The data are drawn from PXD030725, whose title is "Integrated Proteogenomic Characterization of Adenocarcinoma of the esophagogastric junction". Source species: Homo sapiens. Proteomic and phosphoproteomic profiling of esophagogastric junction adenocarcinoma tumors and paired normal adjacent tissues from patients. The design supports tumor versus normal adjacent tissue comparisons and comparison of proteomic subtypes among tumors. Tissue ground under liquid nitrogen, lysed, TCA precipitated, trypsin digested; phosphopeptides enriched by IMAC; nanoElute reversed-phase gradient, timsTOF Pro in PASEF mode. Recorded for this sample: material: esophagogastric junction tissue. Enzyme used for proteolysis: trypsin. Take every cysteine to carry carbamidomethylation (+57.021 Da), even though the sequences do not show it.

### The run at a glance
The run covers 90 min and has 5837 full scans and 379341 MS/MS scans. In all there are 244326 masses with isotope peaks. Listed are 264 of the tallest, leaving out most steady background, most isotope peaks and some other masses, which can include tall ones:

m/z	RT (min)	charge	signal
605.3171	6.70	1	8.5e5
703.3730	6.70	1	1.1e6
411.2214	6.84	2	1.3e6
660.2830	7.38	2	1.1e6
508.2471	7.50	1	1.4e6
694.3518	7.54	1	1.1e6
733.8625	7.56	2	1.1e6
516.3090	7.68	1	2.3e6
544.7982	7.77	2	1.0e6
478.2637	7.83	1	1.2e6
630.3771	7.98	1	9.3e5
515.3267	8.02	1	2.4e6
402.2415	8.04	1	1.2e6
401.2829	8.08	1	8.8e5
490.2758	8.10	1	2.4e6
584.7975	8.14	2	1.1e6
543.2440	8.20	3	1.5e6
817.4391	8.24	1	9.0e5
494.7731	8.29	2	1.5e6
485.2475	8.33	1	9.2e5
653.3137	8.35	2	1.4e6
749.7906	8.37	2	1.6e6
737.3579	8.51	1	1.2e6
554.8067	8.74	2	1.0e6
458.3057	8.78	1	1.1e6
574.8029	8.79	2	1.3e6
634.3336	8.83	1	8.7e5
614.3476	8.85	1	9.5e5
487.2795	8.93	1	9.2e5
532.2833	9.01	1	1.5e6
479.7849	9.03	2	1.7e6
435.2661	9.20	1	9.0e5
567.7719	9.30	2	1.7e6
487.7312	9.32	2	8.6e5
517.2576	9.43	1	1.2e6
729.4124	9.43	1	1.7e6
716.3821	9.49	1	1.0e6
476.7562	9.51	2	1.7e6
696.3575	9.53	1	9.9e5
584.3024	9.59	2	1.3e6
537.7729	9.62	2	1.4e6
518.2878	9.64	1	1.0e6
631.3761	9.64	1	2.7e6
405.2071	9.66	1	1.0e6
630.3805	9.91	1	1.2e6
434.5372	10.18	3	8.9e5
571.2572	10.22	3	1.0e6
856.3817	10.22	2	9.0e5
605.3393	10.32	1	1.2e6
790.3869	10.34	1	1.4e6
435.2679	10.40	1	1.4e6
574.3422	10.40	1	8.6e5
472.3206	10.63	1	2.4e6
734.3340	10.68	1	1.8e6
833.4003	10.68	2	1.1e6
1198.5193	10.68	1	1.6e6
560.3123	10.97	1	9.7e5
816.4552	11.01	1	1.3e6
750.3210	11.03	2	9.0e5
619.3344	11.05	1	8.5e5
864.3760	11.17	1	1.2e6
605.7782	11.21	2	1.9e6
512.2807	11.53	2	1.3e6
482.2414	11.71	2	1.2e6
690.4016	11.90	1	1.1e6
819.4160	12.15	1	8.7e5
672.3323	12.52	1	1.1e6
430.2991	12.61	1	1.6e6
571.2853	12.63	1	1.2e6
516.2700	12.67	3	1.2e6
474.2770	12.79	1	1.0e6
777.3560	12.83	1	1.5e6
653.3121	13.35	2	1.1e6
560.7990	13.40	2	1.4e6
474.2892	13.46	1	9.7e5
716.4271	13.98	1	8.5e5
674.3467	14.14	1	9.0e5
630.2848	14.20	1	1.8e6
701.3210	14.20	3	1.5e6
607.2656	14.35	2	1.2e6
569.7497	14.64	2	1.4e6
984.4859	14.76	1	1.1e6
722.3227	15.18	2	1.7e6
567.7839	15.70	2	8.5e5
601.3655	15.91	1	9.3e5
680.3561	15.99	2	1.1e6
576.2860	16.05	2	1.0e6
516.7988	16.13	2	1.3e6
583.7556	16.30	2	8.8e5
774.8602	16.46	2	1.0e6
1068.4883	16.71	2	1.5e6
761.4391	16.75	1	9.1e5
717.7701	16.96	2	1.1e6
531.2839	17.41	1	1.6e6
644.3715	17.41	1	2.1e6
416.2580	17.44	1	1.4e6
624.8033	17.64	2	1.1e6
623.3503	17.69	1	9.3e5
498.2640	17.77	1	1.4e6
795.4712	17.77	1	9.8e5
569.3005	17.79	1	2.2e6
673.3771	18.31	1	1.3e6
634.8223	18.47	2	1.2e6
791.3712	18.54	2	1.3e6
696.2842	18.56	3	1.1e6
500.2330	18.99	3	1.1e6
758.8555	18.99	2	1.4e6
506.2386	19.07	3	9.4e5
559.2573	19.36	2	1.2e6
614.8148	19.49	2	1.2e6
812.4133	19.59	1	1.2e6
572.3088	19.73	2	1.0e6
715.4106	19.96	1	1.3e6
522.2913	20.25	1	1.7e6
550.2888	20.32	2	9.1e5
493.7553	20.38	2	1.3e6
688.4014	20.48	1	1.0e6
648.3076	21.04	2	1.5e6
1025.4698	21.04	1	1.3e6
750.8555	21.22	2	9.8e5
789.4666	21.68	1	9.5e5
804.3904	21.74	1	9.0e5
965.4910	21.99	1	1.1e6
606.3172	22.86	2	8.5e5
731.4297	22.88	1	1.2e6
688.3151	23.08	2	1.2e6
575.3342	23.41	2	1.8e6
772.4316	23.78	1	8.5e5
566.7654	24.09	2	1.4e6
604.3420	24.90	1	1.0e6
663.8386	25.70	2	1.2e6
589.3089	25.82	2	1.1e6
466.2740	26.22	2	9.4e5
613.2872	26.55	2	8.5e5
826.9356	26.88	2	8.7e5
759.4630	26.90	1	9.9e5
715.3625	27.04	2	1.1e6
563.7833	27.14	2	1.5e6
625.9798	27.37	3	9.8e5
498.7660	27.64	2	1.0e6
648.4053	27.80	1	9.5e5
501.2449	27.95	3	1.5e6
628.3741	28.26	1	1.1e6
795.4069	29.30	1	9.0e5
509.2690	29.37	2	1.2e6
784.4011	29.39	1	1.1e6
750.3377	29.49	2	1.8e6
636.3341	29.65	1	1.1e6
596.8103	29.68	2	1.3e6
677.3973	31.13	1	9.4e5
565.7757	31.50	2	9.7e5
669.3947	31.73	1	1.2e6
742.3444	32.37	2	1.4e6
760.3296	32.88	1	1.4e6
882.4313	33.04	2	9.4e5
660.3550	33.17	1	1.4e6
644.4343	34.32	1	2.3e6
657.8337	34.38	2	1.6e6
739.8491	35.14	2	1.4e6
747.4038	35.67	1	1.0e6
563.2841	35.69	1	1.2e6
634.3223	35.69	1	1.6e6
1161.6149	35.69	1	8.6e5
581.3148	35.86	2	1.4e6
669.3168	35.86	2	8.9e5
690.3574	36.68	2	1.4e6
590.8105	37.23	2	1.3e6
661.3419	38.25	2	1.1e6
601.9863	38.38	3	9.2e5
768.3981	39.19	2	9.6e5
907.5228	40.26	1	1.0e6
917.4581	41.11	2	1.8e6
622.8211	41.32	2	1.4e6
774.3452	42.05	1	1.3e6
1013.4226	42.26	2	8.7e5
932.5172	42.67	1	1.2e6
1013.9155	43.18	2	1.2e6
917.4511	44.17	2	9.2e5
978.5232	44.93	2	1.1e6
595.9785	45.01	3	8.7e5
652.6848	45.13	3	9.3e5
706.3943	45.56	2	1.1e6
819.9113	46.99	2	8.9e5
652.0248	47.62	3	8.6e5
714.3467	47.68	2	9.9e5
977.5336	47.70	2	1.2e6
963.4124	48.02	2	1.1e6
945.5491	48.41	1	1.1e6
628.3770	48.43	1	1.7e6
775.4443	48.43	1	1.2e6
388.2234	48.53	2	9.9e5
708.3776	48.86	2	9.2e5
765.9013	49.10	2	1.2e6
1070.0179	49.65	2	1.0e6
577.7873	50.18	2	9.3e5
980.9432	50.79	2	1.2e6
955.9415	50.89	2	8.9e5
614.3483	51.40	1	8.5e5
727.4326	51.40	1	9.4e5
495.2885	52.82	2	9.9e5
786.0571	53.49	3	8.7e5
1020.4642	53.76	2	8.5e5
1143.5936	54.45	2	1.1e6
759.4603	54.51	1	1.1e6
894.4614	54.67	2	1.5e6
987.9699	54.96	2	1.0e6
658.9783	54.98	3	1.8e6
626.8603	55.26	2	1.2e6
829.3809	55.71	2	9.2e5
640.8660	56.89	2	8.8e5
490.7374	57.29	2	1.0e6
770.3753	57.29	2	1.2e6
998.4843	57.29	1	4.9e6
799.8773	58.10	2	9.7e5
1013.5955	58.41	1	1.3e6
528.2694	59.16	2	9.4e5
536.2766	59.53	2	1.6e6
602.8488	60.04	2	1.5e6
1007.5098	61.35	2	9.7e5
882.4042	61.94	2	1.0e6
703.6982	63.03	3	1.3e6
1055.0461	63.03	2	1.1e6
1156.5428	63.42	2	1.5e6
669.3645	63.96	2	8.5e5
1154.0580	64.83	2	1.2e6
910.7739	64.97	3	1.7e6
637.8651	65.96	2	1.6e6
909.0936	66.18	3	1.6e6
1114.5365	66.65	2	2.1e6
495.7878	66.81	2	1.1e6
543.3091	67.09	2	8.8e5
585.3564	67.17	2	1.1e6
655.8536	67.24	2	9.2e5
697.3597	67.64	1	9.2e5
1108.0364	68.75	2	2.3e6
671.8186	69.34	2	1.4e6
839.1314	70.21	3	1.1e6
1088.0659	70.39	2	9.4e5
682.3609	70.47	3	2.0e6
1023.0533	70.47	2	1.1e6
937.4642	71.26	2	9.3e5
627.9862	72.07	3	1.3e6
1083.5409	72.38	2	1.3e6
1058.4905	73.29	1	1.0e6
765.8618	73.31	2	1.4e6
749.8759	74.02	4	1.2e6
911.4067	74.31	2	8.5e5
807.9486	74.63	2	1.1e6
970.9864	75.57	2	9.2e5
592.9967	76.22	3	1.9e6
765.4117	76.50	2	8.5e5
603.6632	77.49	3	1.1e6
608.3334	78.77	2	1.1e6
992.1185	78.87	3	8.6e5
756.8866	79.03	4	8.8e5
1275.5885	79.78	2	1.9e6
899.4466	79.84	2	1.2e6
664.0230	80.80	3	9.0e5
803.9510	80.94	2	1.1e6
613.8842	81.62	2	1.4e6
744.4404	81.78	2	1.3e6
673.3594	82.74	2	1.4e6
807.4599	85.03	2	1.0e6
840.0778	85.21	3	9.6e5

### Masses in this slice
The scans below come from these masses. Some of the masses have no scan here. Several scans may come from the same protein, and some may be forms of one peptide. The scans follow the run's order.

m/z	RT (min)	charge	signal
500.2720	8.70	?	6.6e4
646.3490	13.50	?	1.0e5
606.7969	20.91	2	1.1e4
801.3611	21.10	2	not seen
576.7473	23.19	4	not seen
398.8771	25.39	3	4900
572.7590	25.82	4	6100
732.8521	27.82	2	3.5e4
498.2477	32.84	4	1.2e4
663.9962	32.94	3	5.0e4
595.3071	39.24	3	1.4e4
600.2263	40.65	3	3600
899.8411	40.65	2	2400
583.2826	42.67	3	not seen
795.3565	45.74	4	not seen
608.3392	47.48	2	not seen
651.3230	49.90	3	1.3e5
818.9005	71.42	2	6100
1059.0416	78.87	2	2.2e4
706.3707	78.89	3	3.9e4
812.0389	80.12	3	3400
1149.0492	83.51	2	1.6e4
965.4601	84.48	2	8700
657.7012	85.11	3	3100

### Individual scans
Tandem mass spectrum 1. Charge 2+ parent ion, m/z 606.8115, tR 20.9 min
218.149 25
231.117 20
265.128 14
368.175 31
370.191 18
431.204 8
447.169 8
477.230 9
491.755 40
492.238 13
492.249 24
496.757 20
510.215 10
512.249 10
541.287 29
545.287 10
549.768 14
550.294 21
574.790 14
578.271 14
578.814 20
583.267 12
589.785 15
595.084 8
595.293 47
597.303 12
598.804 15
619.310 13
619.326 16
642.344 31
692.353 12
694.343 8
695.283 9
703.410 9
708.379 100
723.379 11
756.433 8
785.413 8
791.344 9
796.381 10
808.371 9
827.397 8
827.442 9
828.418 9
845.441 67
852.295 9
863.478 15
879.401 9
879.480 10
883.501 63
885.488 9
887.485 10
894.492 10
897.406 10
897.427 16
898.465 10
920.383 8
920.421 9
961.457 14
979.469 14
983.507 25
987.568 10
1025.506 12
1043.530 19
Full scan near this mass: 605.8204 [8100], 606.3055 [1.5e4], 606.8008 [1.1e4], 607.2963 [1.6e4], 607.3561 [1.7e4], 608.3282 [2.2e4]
Proposed sequence: MVHHLWAYR [99%]
Ion assignments:
595.293	y4
708.379	y5
845.441	y6
491.755	y7(2+)
541.287	y8(2+)
231.117	b2
368.175	b3
578.271	y4-NH3
828.418	y6-NH3

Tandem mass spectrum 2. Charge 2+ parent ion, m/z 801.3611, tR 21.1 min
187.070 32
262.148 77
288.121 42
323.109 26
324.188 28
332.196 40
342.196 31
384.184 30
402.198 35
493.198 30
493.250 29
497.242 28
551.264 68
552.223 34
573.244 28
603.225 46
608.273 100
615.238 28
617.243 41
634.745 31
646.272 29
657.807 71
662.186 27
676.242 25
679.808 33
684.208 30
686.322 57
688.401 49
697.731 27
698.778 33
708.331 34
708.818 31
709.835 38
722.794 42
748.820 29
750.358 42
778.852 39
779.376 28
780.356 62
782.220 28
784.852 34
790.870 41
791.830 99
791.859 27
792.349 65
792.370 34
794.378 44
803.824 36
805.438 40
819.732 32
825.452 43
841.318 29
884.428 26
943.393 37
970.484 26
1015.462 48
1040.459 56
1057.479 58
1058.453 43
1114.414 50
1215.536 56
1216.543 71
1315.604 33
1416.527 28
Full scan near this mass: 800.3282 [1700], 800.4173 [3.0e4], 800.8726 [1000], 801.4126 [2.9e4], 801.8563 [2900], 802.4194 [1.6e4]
Proposed sequence: no confident match

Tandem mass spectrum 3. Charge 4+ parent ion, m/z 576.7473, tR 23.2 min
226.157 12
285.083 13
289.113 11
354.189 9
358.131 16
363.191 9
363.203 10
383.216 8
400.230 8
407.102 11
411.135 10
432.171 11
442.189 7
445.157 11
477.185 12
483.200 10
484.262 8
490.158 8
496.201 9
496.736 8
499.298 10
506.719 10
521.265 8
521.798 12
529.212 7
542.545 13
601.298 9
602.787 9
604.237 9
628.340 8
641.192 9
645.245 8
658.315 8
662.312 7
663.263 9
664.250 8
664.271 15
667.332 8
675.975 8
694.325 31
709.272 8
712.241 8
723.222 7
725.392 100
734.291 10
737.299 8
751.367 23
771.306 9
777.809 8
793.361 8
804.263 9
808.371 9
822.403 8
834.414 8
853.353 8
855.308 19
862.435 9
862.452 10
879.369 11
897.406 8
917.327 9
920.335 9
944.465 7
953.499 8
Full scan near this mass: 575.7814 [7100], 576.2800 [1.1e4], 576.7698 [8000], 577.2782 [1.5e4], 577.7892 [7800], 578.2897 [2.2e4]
Proposed sequence: MM[Oxidation]NHCNLWDSHHPEVPQR [55%]; M[Oxidation]MNHCNLWDSHHPEVPQR [45%]
The doubt is over which residue is modified.
Ion assignments (best match):
400.230	y3
499.298	y4
628.340	y5
725.392	y6
363.203	y6(2+)
862.452	y7
601.298	y10(2+)
694.325	y11(2+)
675.975	y16(3+)
804.263	b6
917.327	b7
354.189	y6-H2O(2+)
477.185	internal DSHH

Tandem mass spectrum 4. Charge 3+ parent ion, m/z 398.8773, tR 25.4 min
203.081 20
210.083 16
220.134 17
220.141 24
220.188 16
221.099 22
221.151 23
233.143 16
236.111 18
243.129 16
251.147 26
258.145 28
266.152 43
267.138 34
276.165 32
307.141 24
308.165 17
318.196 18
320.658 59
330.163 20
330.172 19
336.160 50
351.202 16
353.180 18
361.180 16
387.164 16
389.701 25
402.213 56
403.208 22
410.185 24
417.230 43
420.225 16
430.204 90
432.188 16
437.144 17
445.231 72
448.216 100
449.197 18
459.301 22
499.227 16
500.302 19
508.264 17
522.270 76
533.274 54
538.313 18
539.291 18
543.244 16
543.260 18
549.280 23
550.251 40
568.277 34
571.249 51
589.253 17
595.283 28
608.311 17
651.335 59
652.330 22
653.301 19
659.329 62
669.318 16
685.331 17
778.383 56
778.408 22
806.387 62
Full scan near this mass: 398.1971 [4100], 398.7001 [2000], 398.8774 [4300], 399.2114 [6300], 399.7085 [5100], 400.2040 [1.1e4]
Proposed sequence: HIGHVDFLEK [95%]
Ion assignments:
651.335	y5
251.147	b2
445.231	b4
659.329	b6
330.163	b6(2+)
806.387	b7
258.145	y2-H2O
233.143	b2-H2O

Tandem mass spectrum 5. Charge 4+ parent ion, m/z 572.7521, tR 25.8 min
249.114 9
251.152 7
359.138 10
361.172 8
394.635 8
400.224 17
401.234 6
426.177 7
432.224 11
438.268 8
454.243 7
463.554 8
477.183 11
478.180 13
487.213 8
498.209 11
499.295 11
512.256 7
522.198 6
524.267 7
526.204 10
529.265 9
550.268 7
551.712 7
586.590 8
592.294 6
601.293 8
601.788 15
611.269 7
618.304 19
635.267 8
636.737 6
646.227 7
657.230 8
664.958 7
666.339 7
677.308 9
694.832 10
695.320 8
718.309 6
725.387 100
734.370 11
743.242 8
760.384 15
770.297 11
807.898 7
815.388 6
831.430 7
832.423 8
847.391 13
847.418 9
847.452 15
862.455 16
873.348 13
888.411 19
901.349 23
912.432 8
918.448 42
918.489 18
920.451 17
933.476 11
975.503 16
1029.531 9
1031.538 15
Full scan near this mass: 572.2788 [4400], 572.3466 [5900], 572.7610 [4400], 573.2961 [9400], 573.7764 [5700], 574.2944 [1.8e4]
Proposed sequence: MMNHCNLWDSHHPEVPQR [90%]
Ion assignments:
400.224	y3
499.295	y4
725.387	y6
862.455	y7
601.293	y10(2+)
807.898	y13(2+)
394.635	b6(2+)
901.349	b7
592.294	y10-H2O(2+)
636.737	b10-NH3(2+)
873.348	a7
477.183	internal DSHH
526.204	internal WDSH

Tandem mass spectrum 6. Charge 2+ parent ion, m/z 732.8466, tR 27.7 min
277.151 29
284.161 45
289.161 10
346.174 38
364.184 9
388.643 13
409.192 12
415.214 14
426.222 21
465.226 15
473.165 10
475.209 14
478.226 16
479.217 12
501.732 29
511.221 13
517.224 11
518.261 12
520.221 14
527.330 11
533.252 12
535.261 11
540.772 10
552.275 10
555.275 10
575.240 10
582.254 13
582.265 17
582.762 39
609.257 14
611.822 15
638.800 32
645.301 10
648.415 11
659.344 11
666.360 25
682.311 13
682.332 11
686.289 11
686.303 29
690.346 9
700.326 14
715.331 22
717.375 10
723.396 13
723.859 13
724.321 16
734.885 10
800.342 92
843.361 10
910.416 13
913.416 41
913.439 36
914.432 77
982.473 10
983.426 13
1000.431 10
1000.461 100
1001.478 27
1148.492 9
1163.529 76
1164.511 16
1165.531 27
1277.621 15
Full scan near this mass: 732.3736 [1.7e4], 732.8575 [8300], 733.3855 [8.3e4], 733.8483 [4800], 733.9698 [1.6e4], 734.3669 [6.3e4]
Proposed sequence: STIYSLNMEHNR [99%]
Ion assignments:
289.161	y2
426.222	y3
686.303	y5
800.342	y6
913.439	y7
1000.461	y8
1163.529	y9
582.265	y9(2+)
638.800	y10(2+)
465.226	b4
552.275	b5
910.416	b8
409.192	y3-NH3
983.426	y8-NH3
284.161	b3-H2O
724.321	p-NH3(2+)
346.174	internal IYS-H2O
364.184	internal IYS
478.226	internal YSLN

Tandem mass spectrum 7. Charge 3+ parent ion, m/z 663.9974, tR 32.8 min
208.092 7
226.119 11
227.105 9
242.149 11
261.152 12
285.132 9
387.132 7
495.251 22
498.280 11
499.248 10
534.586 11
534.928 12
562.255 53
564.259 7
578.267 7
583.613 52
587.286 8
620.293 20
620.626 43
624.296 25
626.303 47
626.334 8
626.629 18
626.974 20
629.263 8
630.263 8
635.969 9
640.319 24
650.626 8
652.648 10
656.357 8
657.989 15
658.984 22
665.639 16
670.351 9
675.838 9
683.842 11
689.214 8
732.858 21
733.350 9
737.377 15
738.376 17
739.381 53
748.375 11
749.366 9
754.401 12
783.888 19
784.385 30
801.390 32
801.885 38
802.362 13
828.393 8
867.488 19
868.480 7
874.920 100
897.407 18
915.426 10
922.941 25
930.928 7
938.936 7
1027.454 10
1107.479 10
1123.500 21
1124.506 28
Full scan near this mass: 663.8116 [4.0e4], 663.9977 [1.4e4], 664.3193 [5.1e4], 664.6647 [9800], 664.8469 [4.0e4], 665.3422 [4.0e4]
Proposed sequence: LQFHNVKPECLEAYNK [99%]
Ion assignments:
261.152	y2
495.251	y4
624.296	y5
737.377	y6
897.407	y7
1123.500	y9
562.255	y9(2+)
626.303	y10(2+)
675.838	y11(2+)
732.858	y12(2+)
801.390	y13(2+)
874.920	y14(2+)
583.613	y14(3+)
938.936	y15(2+)
242.149	b2
640.319	b5
739.381	b6
867.488	b7
683.842	b11(2+)
748.375	b12(2+)
783.888	b13(2+)
657.989	p-H2O(3+)
285.132	internal FH
387.132	internal PEC
784.385	b13(2+) 13C
801.885	y13(2+) 13C
1124.506	y9 13C

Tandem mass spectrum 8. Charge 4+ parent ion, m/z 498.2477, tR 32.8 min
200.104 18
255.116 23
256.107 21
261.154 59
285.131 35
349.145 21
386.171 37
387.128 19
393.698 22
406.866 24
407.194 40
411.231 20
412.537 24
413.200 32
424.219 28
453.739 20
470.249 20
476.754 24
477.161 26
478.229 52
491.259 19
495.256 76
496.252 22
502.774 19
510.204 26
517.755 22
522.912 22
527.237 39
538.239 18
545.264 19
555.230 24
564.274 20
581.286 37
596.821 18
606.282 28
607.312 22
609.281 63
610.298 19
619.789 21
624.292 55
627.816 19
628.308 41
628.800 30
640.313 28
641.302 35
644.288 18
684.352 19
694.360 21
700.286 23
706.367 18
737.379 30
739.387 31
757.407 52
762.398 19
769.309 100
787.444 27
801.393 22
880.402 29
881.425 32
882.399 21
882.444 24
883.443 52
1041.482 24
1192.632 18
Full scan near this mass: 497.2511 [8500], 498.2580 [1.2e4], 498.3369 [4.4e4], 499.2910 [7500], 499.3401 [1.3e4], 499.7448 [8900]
The same neutral mass as scan 7, at another charge and at about the same time. The peaks in common include scan 7's b5, b6, y2, y4, y5, y6 and y13(2+).
Proposed sequence: LQFHNVKPECLEAYNK [99%]
Ion assignments:
261.154	y2
424.219	y3
495.256	y4
624.292	y5
737.379	y6
801.393	y13(2+)
640.313	b5
739.387	b6
407.194	y3-NH3
478.229	y4-NH3
606.282	y5-H2O
880.402	y7-NH3
527.237	internal QFHN

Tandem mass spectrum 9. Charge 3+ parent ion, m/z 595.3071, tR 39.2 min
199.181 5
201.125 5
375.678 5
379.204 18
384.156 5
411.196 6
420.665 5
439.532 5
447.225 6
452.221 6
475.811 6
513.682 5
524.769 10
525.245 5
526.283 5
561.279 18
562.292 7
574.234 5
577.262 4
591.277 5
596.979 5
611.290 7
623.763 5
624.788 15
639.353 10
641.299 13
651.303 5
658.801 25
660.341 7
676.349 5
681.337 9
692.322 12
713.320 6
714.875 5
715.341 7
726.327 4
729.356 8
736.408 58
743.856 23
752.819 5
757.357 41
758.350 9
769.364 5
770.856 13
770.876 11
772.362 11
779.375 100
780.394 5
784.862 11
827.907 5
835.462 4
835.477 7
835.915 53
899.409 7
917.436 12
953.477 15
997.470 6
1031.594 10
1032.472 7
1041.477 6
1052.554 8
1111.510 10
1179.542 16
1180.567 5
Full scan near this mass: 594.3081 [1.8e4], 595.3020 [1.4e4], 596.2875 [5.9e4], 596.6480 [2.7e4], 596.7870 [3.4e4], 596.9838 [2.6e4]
Proposed sequence: IIAGLHFDQEVNHYK [99%]
Ion assignments:
561.279	y4
660.341	y5
917.436	y7
1032.472	y8
1179.542	y9
658.801	y10(2+)
715.341	y11(2+)
743.856	y12(2+)
779.375	y13(2+)
835.915	y14(2+)
772.362	y6-NH3
770.856	y13-NH3(2+)
729.356	b13-NH3(2+)
199.181	a2

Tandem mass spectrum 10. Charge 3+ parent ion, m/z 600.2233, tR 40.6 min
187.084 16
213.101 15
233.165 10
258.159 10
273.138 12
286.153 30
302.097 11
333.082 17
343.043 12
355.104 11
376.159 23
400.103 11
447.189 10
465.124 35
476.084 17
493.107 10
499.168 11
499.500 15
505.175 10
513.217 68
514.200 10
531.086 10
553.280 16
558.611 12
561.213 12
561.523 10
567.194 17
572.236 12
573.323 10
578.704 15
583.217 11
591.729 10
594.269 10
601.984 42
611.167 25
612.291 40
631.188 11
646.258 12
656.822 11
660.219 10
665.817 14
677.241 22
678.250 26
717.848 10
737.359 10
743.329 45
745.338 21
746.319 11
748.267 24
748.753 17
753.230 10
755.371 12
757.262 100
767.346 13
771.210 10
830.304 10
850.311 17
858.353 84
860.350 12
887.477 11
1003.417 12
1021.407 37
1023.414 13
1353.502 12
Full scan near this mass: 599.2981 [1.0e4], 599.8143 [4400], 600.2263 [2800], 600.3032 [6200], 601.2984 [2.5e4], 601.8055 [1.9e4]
Proposed sequence: VWCDGCYDMVHYGH [99%]
Ion assignments:
213.101	y2
376.159	y3
513.217	y4
612.291	y5
743.329	y6
858.353	y7
1021.407	y8
1353.502	y11
677.241	y11(2+)
757.262	y12(2+)
850.311	y13(2+)
286.153	b2
561.213	b4
1003.417	y8-H2O
748.267	y12-H2O(2+)
258.159	a2
333.082	internal CDG

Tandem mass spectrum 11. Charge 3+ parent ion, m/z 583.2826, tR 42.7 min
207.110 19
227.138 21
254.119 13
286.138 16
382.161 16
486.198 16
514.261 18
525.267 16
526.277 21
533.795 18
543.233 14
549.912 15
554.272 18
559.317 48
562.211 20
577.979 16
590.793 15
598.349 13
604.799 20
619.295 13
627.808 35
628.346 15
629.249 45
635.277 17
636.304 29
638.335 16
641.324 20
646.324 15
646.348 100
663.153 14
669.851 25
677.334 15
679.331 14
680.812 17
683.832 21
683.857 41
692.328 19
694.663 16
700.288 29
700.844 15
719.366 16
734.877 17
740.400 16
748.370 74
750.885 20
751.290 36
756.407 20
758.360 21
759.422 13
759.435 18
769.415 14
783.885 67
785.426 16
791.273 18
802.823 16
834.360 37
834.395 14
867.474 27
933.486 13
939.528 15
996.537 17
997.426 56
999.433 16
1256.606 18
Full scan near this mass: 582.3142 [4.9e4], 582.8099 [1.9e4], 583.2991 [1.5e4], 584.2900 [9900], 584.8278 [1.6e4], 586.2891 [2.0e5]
Against scan 7, this peptide measures about 242.14 Da lighter. The peaks in common include scan 7's b7, b11(2+), b12(2+) and b13(2+). Moved by the same mass: scan 7's y5 to 382.161 (y3 here).
Proposed sequence: LQFHNVKPECLEAY [50%]; anything else [50%]
Ion assignments:
382.161	y3
526.277	b4
867.474	b7
683.857	b11(2+)
748.370	b12(2+)
783.885	b13(2+)

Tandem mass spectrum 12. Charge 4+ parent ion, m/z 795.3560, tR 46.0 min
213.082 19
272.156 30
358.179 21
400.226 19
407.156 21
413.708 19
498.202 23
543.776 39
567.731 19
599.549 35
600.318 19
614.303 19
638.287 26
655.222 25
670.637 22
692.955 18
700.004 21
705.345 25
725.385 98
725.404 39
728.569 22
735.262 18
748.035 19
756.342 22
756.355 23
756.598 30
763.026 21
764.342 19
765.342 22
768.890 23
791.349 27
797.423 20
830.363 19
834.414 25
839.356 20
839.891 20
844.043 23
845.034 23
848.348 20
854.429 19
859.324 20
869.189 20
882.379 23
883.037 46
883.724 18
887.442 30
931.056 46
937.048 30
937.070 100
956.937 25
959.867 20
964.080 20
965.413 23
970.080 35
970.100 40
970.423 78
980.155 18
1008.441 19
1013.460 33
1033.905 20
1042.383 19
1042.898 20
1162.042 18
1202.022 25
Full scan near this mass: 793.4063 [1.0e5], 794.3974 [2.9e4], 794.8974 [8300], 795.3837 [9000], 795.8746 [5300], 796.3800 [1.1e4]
Proposed sequence: TGLVYDQNMMNHCNLWDSHHPEVPQR [90%]
Ion assignments:
400.226	y3
725.385	y6
543.776	y9(2+)
1013.460	y16(2+)
844.043	y20(3+)
882.379	y21(3+)
272.156	b3

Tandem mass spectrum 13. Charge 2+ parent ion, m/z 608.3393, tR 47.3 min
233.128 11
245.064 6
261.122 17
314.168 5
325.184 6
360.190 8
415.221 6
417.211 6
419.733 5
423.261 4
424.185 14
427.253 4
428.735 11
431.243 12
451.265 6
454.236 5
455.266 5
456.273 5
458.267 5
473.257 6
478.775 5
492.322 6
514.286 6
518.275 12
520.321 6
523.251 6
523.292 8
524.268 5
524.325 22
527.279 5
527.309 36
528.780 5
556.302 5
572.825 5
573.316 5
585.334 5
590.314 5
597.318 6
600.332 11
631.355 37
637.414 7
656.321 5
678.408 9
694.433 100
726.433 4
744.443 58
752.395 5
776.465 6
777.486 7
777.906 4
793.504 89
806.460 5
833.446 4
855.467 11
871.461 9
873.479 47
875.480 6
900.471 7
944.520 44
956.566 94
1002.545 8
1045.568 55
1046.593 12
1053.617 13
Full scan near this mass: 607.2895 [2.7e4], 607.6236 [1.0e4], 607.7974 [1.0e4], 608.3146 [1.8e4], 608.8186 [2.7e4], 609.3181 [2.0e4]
Proposed sequence: AVTAELLSHFK [99%]
Ion assignments:
431.243	y3
518.275	y4
631.355	y5
744.443	y6
873.479	y7
944.520	y8
1045.568	y9
523.292	y9(2+)
572.825	y10(2+)
585.334	b6
726.433	y6-H2O
855.467	y7-H2O
428.735	y7-NH3(2+)
514.286	y9-H2O(2+)
325.184	b4-H2O
454.236	b5-H2O
415.221	internal TAEL
451.265	internal LLSH

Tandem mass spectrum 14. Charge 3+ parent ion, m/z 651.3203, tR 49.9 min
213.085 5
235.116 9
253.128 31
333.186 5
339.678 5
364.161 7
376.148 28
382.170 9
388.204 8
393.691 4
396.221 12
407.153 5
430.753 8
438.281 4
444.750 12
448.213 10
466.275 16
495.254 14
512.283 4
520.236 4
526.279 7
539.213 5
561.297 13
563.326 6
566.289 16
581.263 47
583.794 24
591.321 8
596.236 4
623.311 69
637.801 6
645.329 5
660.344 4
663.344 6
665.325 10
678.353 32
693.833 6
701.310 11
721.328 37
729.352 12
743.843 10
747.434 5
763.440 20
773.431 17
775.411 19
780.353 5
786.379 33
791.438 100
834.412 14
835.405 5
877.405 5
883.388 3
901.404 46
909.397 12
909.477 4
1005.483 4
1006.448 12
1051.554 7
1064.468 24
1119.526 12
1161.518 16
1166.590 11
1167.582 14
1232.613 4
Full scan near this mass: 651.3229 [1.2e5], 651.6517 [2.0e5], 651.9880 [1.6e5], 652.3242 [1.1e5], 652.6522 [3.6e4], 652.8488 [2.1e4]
Proposed sequence: LSIM[Oxidation]SIENCPLSHLPPQ [45%]; anything else [55%]
Ion assignments:
591.321	y5
678.353	y6
339.678	y6(2+)
791.438	y7
396.221	y7(2+)
444.750	y8(2+)
1064.468	b9
1161.518	b10
660.344	y6-H2O
773.431	y7-H2O
693.833	y12-H2O(2+)

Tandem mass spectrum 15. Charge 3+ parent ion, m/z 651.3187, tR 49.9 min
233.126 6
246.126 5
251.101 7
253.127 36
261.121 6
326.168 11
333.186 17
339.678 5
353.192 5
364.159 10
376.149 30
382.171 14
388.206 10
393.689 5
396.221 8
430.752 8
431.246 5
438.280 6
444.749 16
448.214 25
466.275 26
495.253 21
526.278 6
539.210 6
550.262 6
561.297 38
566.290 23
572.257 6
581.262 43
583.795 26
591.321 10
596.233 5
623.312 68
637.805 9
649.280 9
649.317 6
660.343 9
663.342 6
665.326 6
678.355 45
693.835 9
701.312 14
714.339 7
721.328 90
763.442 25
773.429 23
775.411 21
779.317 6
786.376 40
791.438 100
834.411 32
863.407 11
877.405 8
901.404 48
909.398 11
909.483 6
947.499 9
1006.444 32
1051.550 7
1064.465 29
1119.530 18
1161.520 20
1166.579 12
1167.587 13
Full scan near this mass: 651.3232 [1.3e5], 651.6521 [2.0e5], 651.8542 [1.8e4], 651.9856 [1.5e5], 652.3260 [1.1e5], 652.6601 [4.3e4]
Proposed sequence: LSIM[Oxidation]SIENCPLSHLPPQ [55%]; anything else [45%]
Ion assignments:
591.321	y5
678.355	y6
339.678	y6(2+)
791.438	y7
396.221	y7(2+)
444.749	y8(2+)
1064.465	b9
1161.520	b10
660.343	y6-H2O
773.429	y7-H2O
693.835	y12-H2O(2+)

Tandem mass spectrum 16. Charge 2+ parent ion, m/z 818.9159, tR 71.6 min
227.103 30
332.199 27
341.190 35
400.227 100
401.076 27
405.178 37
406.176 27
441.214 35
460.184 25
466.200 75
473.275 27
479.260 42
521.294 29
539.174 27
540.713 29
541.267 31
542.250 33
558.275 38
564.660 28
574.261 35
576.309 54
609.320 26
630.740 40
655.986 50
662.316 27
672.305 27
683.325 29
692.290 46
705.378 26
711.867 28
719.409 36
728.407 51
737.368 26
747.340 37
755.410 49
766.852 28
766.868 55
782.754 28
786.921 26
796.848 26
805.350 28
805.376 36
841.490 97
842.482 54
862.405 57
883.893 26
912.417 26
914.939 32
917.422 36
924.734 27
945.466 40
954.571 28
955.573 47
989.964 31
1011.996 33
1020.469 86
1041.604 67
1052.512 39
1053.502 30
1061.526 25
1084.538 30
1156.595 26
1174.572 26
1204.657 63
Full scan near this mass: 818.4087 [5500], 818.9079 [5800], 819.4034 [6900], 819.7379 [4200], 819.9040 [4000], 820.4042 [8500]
Proposed sequence: MSDVYSILQSIPQR [90%]
Ion assignments:
400.227	y3
728.407	y6
841.490	y7
954.571	y8
1041.604	y9
1204.657	y10
1020.469	b9-NH3

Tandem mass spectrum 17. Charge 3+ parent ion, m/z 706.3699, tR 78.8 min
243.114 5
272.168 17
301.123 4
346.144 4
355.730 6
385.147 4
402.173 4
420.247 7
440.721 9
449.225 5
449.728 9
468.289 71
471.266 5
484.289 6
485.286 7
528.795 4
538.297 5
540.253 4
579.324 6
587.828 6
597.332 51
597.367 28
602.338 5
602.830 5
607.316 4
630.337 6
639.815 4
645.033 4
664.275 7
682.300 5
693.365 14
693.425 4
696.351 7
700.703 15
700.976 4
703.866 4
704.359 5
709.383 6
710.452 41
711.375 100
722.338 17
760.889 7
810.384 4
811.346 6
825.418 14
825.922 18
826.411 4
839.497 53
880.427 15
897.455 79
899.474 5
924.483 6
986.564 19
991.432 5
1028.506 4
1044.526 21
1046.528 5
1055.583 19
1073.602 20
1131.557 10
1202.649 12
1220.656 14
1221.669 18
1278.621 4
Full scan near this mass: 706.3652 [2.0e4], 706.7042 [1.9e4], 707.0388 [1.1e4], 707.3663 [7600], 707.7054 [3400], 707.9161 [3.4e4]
Proposed sequence: KNQLLLEFSFWNEPVPR [99%]
Ion assignments:
272.168	y2
468.289	y4
597.332	y5
711.375	y6
897.455	y7
449.225	y7(2+)
1044.526	y8
1131.557	y9
1278.621	y10
639.815	y10(2+)
484.289	b4
597.367	b5
710.452	b6
355.730	b6(2+)
839.497	b7
420.247	b7(2+)
986.564	b8
1073.602	b9
1220.656	b10
703.866	b11(2+)
760.889	b12(2+)
825.418	b13(2+)
579.324	y5-H2O
693.365	y6-H2O
880.427	y7-NH3
440.721	y7-NH3(2+)
693.425	b6-NH3
1055.583	b9-H2O
528.795	b9-NH3(2+)
1202.649	b10-H2O
700.703	p-NH3(3+)
825.922	b13(2+) 13C
1221.669	b10 13C

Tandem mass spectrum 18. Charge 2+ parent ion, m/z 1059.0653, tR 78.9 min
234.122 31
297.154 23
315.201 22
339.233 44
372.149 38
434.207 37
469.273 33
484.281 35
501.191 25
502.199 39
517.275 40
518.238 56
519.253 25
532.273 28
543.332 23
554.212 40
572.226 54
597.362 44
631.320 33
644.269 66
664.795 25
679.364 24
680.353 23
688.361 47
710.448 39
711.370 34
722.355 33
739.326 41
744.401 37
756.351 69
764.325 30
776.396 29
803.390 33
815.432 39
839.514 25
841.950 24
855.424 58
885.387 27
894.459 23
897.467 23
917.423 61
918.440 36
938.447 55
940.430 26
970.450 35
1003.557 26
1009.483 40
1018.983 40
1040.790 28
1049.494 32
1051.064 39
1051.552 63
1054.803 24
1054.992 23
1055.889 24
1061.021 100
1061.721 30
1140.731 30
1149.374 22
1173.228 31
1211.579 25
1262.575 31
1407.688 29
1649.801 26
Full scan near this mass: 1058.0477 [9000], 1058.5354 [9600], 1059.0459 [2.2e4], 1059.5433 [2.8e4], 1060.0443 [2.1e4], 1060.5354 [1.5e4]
The same neutral mass as scan 17, in a different charge state and at about the same time. Recurring here: that scan's b4, b5, b6, b7, y6 and y7.
Proposed sequence: KNQLLLEFSFWNEPVPR [90%]
Ion assignments:
711.370	y6
897.467	y7
1407.688	y11
484.281	b4
597.362	b5
710.448	b6
839.514	b7
1649.801	b13
Looks chimeric with: DQQEAALVDMVNDGVEDLR/2 at m/z 1058.99, with b3 372.149, b4 501.191, b5 572.226, y8 917.423

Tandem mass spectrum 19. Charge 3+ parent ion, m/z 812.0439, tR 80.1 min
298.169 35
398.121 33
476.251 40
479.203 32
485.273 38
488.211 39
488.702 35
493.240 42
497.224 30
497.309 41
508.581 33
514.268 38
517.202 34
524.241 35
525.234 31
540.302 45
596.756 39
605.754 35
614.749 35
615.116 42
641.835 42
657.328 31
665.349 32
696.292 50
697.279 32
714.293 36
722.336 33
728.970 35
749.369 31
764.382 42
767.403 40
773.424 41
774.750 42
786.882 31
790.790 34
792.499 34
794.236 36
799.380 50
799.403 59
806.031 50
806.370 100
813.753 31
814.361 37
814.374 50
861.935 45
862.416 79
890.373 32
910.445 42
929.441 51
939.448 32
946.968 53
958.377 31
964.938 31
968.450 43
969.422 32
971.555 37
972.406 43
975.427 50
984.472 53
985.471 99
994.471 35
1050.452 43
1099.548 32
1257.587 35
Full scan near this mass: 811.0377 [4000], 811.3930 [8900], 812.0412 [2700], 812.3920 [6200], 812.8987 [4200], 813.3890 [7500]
Proposed sequence: QDGNEAVGGFFSQIGQLYMVHH [60%]; anything else [40%]
Ion assignments:
799.403	y6
984.472	y8
910.445	y16(2+)
714.293	b7
975.427	b10
696.292	b7-H2O
697.279	b7-NH3
958.377	b10-NH3
806.031	p-H2O(3+)
806.370	p-NH3(3+)

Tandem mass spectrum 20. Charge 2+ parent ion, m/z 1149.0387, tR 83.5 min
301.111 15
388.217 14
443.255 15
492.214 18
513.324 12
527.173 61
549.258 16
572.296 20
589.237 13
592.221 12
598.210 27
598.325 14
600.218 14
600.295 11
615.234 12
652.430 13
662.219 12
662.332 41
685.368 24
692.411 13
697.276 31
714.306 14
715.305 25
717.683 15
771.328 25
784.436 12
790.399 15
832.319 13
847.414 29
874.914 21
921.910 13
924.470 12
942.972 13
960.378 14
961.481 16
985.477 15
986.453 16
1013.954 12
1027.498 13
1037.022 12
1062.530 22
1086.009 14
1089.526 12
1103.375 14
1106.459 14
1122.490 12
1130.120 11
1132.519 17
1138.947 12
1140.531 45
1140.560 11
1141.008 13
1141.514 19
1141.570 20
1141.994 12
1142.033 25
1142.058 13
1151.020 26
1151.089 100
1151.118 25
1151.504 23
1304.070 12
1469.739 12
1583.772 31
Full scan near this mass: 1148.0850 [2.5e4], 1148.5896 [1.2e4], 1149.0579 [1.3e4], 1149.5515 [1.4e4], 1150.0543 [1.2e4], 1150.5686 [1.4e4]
Proposed sequence: QDGNEAVGGFFSQIGQLYMVH [99%]
Ion assignments:
549.258	y4
662.332	y5
790.399	y6
847.414	y7
1469.739	y12
1583.772	y14
1027.498	y19(2+)
301.111	b3
615.234	b6
714.306	b7
771.328	b8
1122.490	b11
527.173	b5-NH3
598.210	b6-NH3
697.276	b7-NH3
1140.531	p-NH3(2+)

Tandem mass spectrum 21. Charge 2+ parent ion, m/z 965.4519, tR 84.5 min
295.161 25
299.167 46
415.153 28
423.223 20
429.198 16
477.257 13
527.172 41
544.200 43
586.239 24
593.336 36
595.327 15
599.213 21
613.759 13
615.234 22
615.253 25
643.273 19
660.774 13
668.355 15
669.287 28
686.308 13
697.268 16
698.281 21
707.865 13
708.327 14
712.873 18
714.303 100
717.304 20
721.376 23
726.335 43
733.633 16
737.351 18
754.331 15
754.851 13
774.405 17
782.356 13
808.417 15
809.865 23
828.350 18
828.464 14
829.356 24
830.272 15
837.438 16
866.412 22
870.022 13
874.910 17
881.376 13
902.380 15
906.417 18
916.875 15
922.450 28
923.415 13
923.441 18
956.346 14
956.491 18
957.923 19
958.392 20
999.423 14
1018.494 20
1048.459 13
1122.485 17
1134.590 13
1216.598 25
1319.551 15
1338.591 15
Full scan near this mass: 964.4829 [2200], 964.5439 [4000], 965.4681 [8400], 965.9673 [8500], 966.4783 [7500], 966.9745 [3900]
Relative to scan 20, this peptide measures about 367.17 Da lighter. Shared peaks include that scan's b6, b7 and b11. Shifted by that mass: that scan's y5 to 295.161 (y2 here), y6 to 423.223 (y3 here), y14 to 1216.598 (y11 here).
Proposed sequence: QDGNEAVGGFFSQIGQLY [99%]
Ion assignments:
295.161	y2
423.223	y3
593.336	y5
721.376	y6
808.417	y7
1216.598	y11
415.153	b4
544.200	b5
615.234	b6
714.303	b7
828.350	b9
1122.485	b11
527.172	b5-NH3
697.268	b7-NH3
958.392	b10-NH3
1319.551	b13-H2O
686.308	a7

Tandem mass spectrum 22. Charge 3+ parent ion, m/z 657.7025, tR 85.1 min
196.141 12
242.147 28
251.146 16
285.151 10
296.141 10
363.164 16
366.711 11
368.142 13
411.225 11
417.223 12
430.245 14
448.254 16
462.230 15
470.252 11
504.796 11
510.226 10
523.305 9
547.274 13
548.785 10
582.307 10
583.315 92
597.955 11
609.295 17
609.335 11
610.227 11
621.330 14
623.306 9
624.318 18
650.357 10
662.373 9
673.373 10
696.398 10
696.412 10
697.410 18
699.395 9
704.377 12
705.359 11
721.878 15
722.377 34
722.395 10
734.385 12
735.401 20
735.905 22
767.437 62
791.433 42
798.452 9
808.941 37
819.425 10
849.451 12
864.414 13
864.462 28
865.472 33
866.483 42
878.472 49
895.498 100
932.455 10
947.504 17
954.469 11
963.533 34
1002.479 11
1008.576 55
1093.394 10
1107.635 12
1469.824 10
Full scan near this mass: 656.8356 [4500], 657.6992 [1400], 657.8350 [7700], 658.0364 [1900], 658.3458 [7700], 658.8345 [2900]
Proposed sequence: LQIFFTNVIQALGEHLK [99%]
Ion assignments:
583.315	y5
696.398	y6
767.437	y7
895.498	y8
448.254	y8(2+)
1008.576	y9
504.796	y9(2+)
1107.635	y10
1469.824	y13
735.401	y13(2+)
808.941	y14(2+)
865.472	y15(2+)
242.147	b2
864.462	b7
963.533	b8
878.472	y8-NH3
251.146	internal HL
363.164	internal FTN
462.230	internal FTNV
735.905	y13(2+) 13C

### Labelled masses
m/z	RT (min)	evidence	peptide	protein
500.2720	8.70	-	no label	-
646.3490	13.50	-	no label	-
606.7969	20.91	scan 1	MVHHLWAYR	NIPSNAP2
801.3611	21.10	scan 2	no label	-
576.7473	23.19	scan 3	MM[Oxidation]NHCNLWDSHHPEVPQR (site uncertain)	HDAC6
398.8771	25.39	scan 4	HIGHVDFLEK	PCYT2
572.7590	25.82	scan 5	MMNHCNLWDSHHPEVPQR	HDAC6
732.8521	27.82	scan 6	STIYSLNMEHNR	SHOC2
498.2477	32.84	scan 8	LQFHNVKPECLEAYNK	NIPSNAP2
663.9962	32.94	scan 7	LQFHNVKPECLEAYNK	NIPSNAP2
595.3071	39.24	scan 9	IIAGLHFDQEVNHYK	PCYT2
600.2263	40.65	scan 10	VWCDGCYDMVHYGH	PCYT2
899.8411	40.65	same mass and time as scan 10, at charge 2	VWCDGCYDMVHYGH	PCYT2
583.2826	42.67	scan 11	LQFHNVKPECLEAY (uncertain)	NIPSNAP2, if the peptide is right
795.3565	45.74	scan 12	TGLVYDQNMMNHCNLWDSHHPEVPQR	HDAC6
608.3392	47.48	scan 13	AVTAELLSHFK	PCYT2
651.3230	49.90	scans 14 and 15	LSIM[Oxidation]SIENCPLSHLPPQ (uncertain)	SHOC2, if the peptide is right
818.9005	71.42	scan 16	MSDVYSILQSIPQR	EXT2
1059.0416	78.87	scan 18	KNQLLLEFSFWNEPVPR	NIPSNAP2
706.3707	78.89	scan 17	KNQLLLEFSFWNEPVPR	NIPSNAP2
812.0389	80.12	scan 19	QDGNEAVGGFFSQIGQLYMVHH (uncertain)	NIPSNAP2, if the peptide is right
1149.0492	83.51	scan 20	QDGNEAVGGFFSQIGQLYMVH	NIPSNAP2
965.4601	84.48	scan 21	QDGNEAVGGFFSQIGQLY	NIPSNAP2
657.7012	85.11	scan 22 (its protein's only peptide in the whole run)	LQIFFTNVIQALGEHLK	CCNC (rests on one peptide)

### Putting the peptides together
- Scans 1, 7, 8, 17, 18, 20 and 21: 5 peptides of Protein NipSnap homolog 2 (NIPSNAP2, O75323). These scans cover residues 76-91, 165-181 and 214-240 of its 286 residues. Scans 11 and 19 may belong here too.
- Scans 3, 5 and 12: 2 peptides of Protein deacetylase HDAC6 (HDAC6, Q9UBN7). These scans cover residues 481-506 of its 1215 residues.
- Scans 4, 9, 10 and 13: 4 peptides of Ethanolamine-phosphate cytidylyltransferase (PCYT2, Q99447). These scans cover residues 25-38, 226-235, 245-259 and 291-301 of its 389 residues.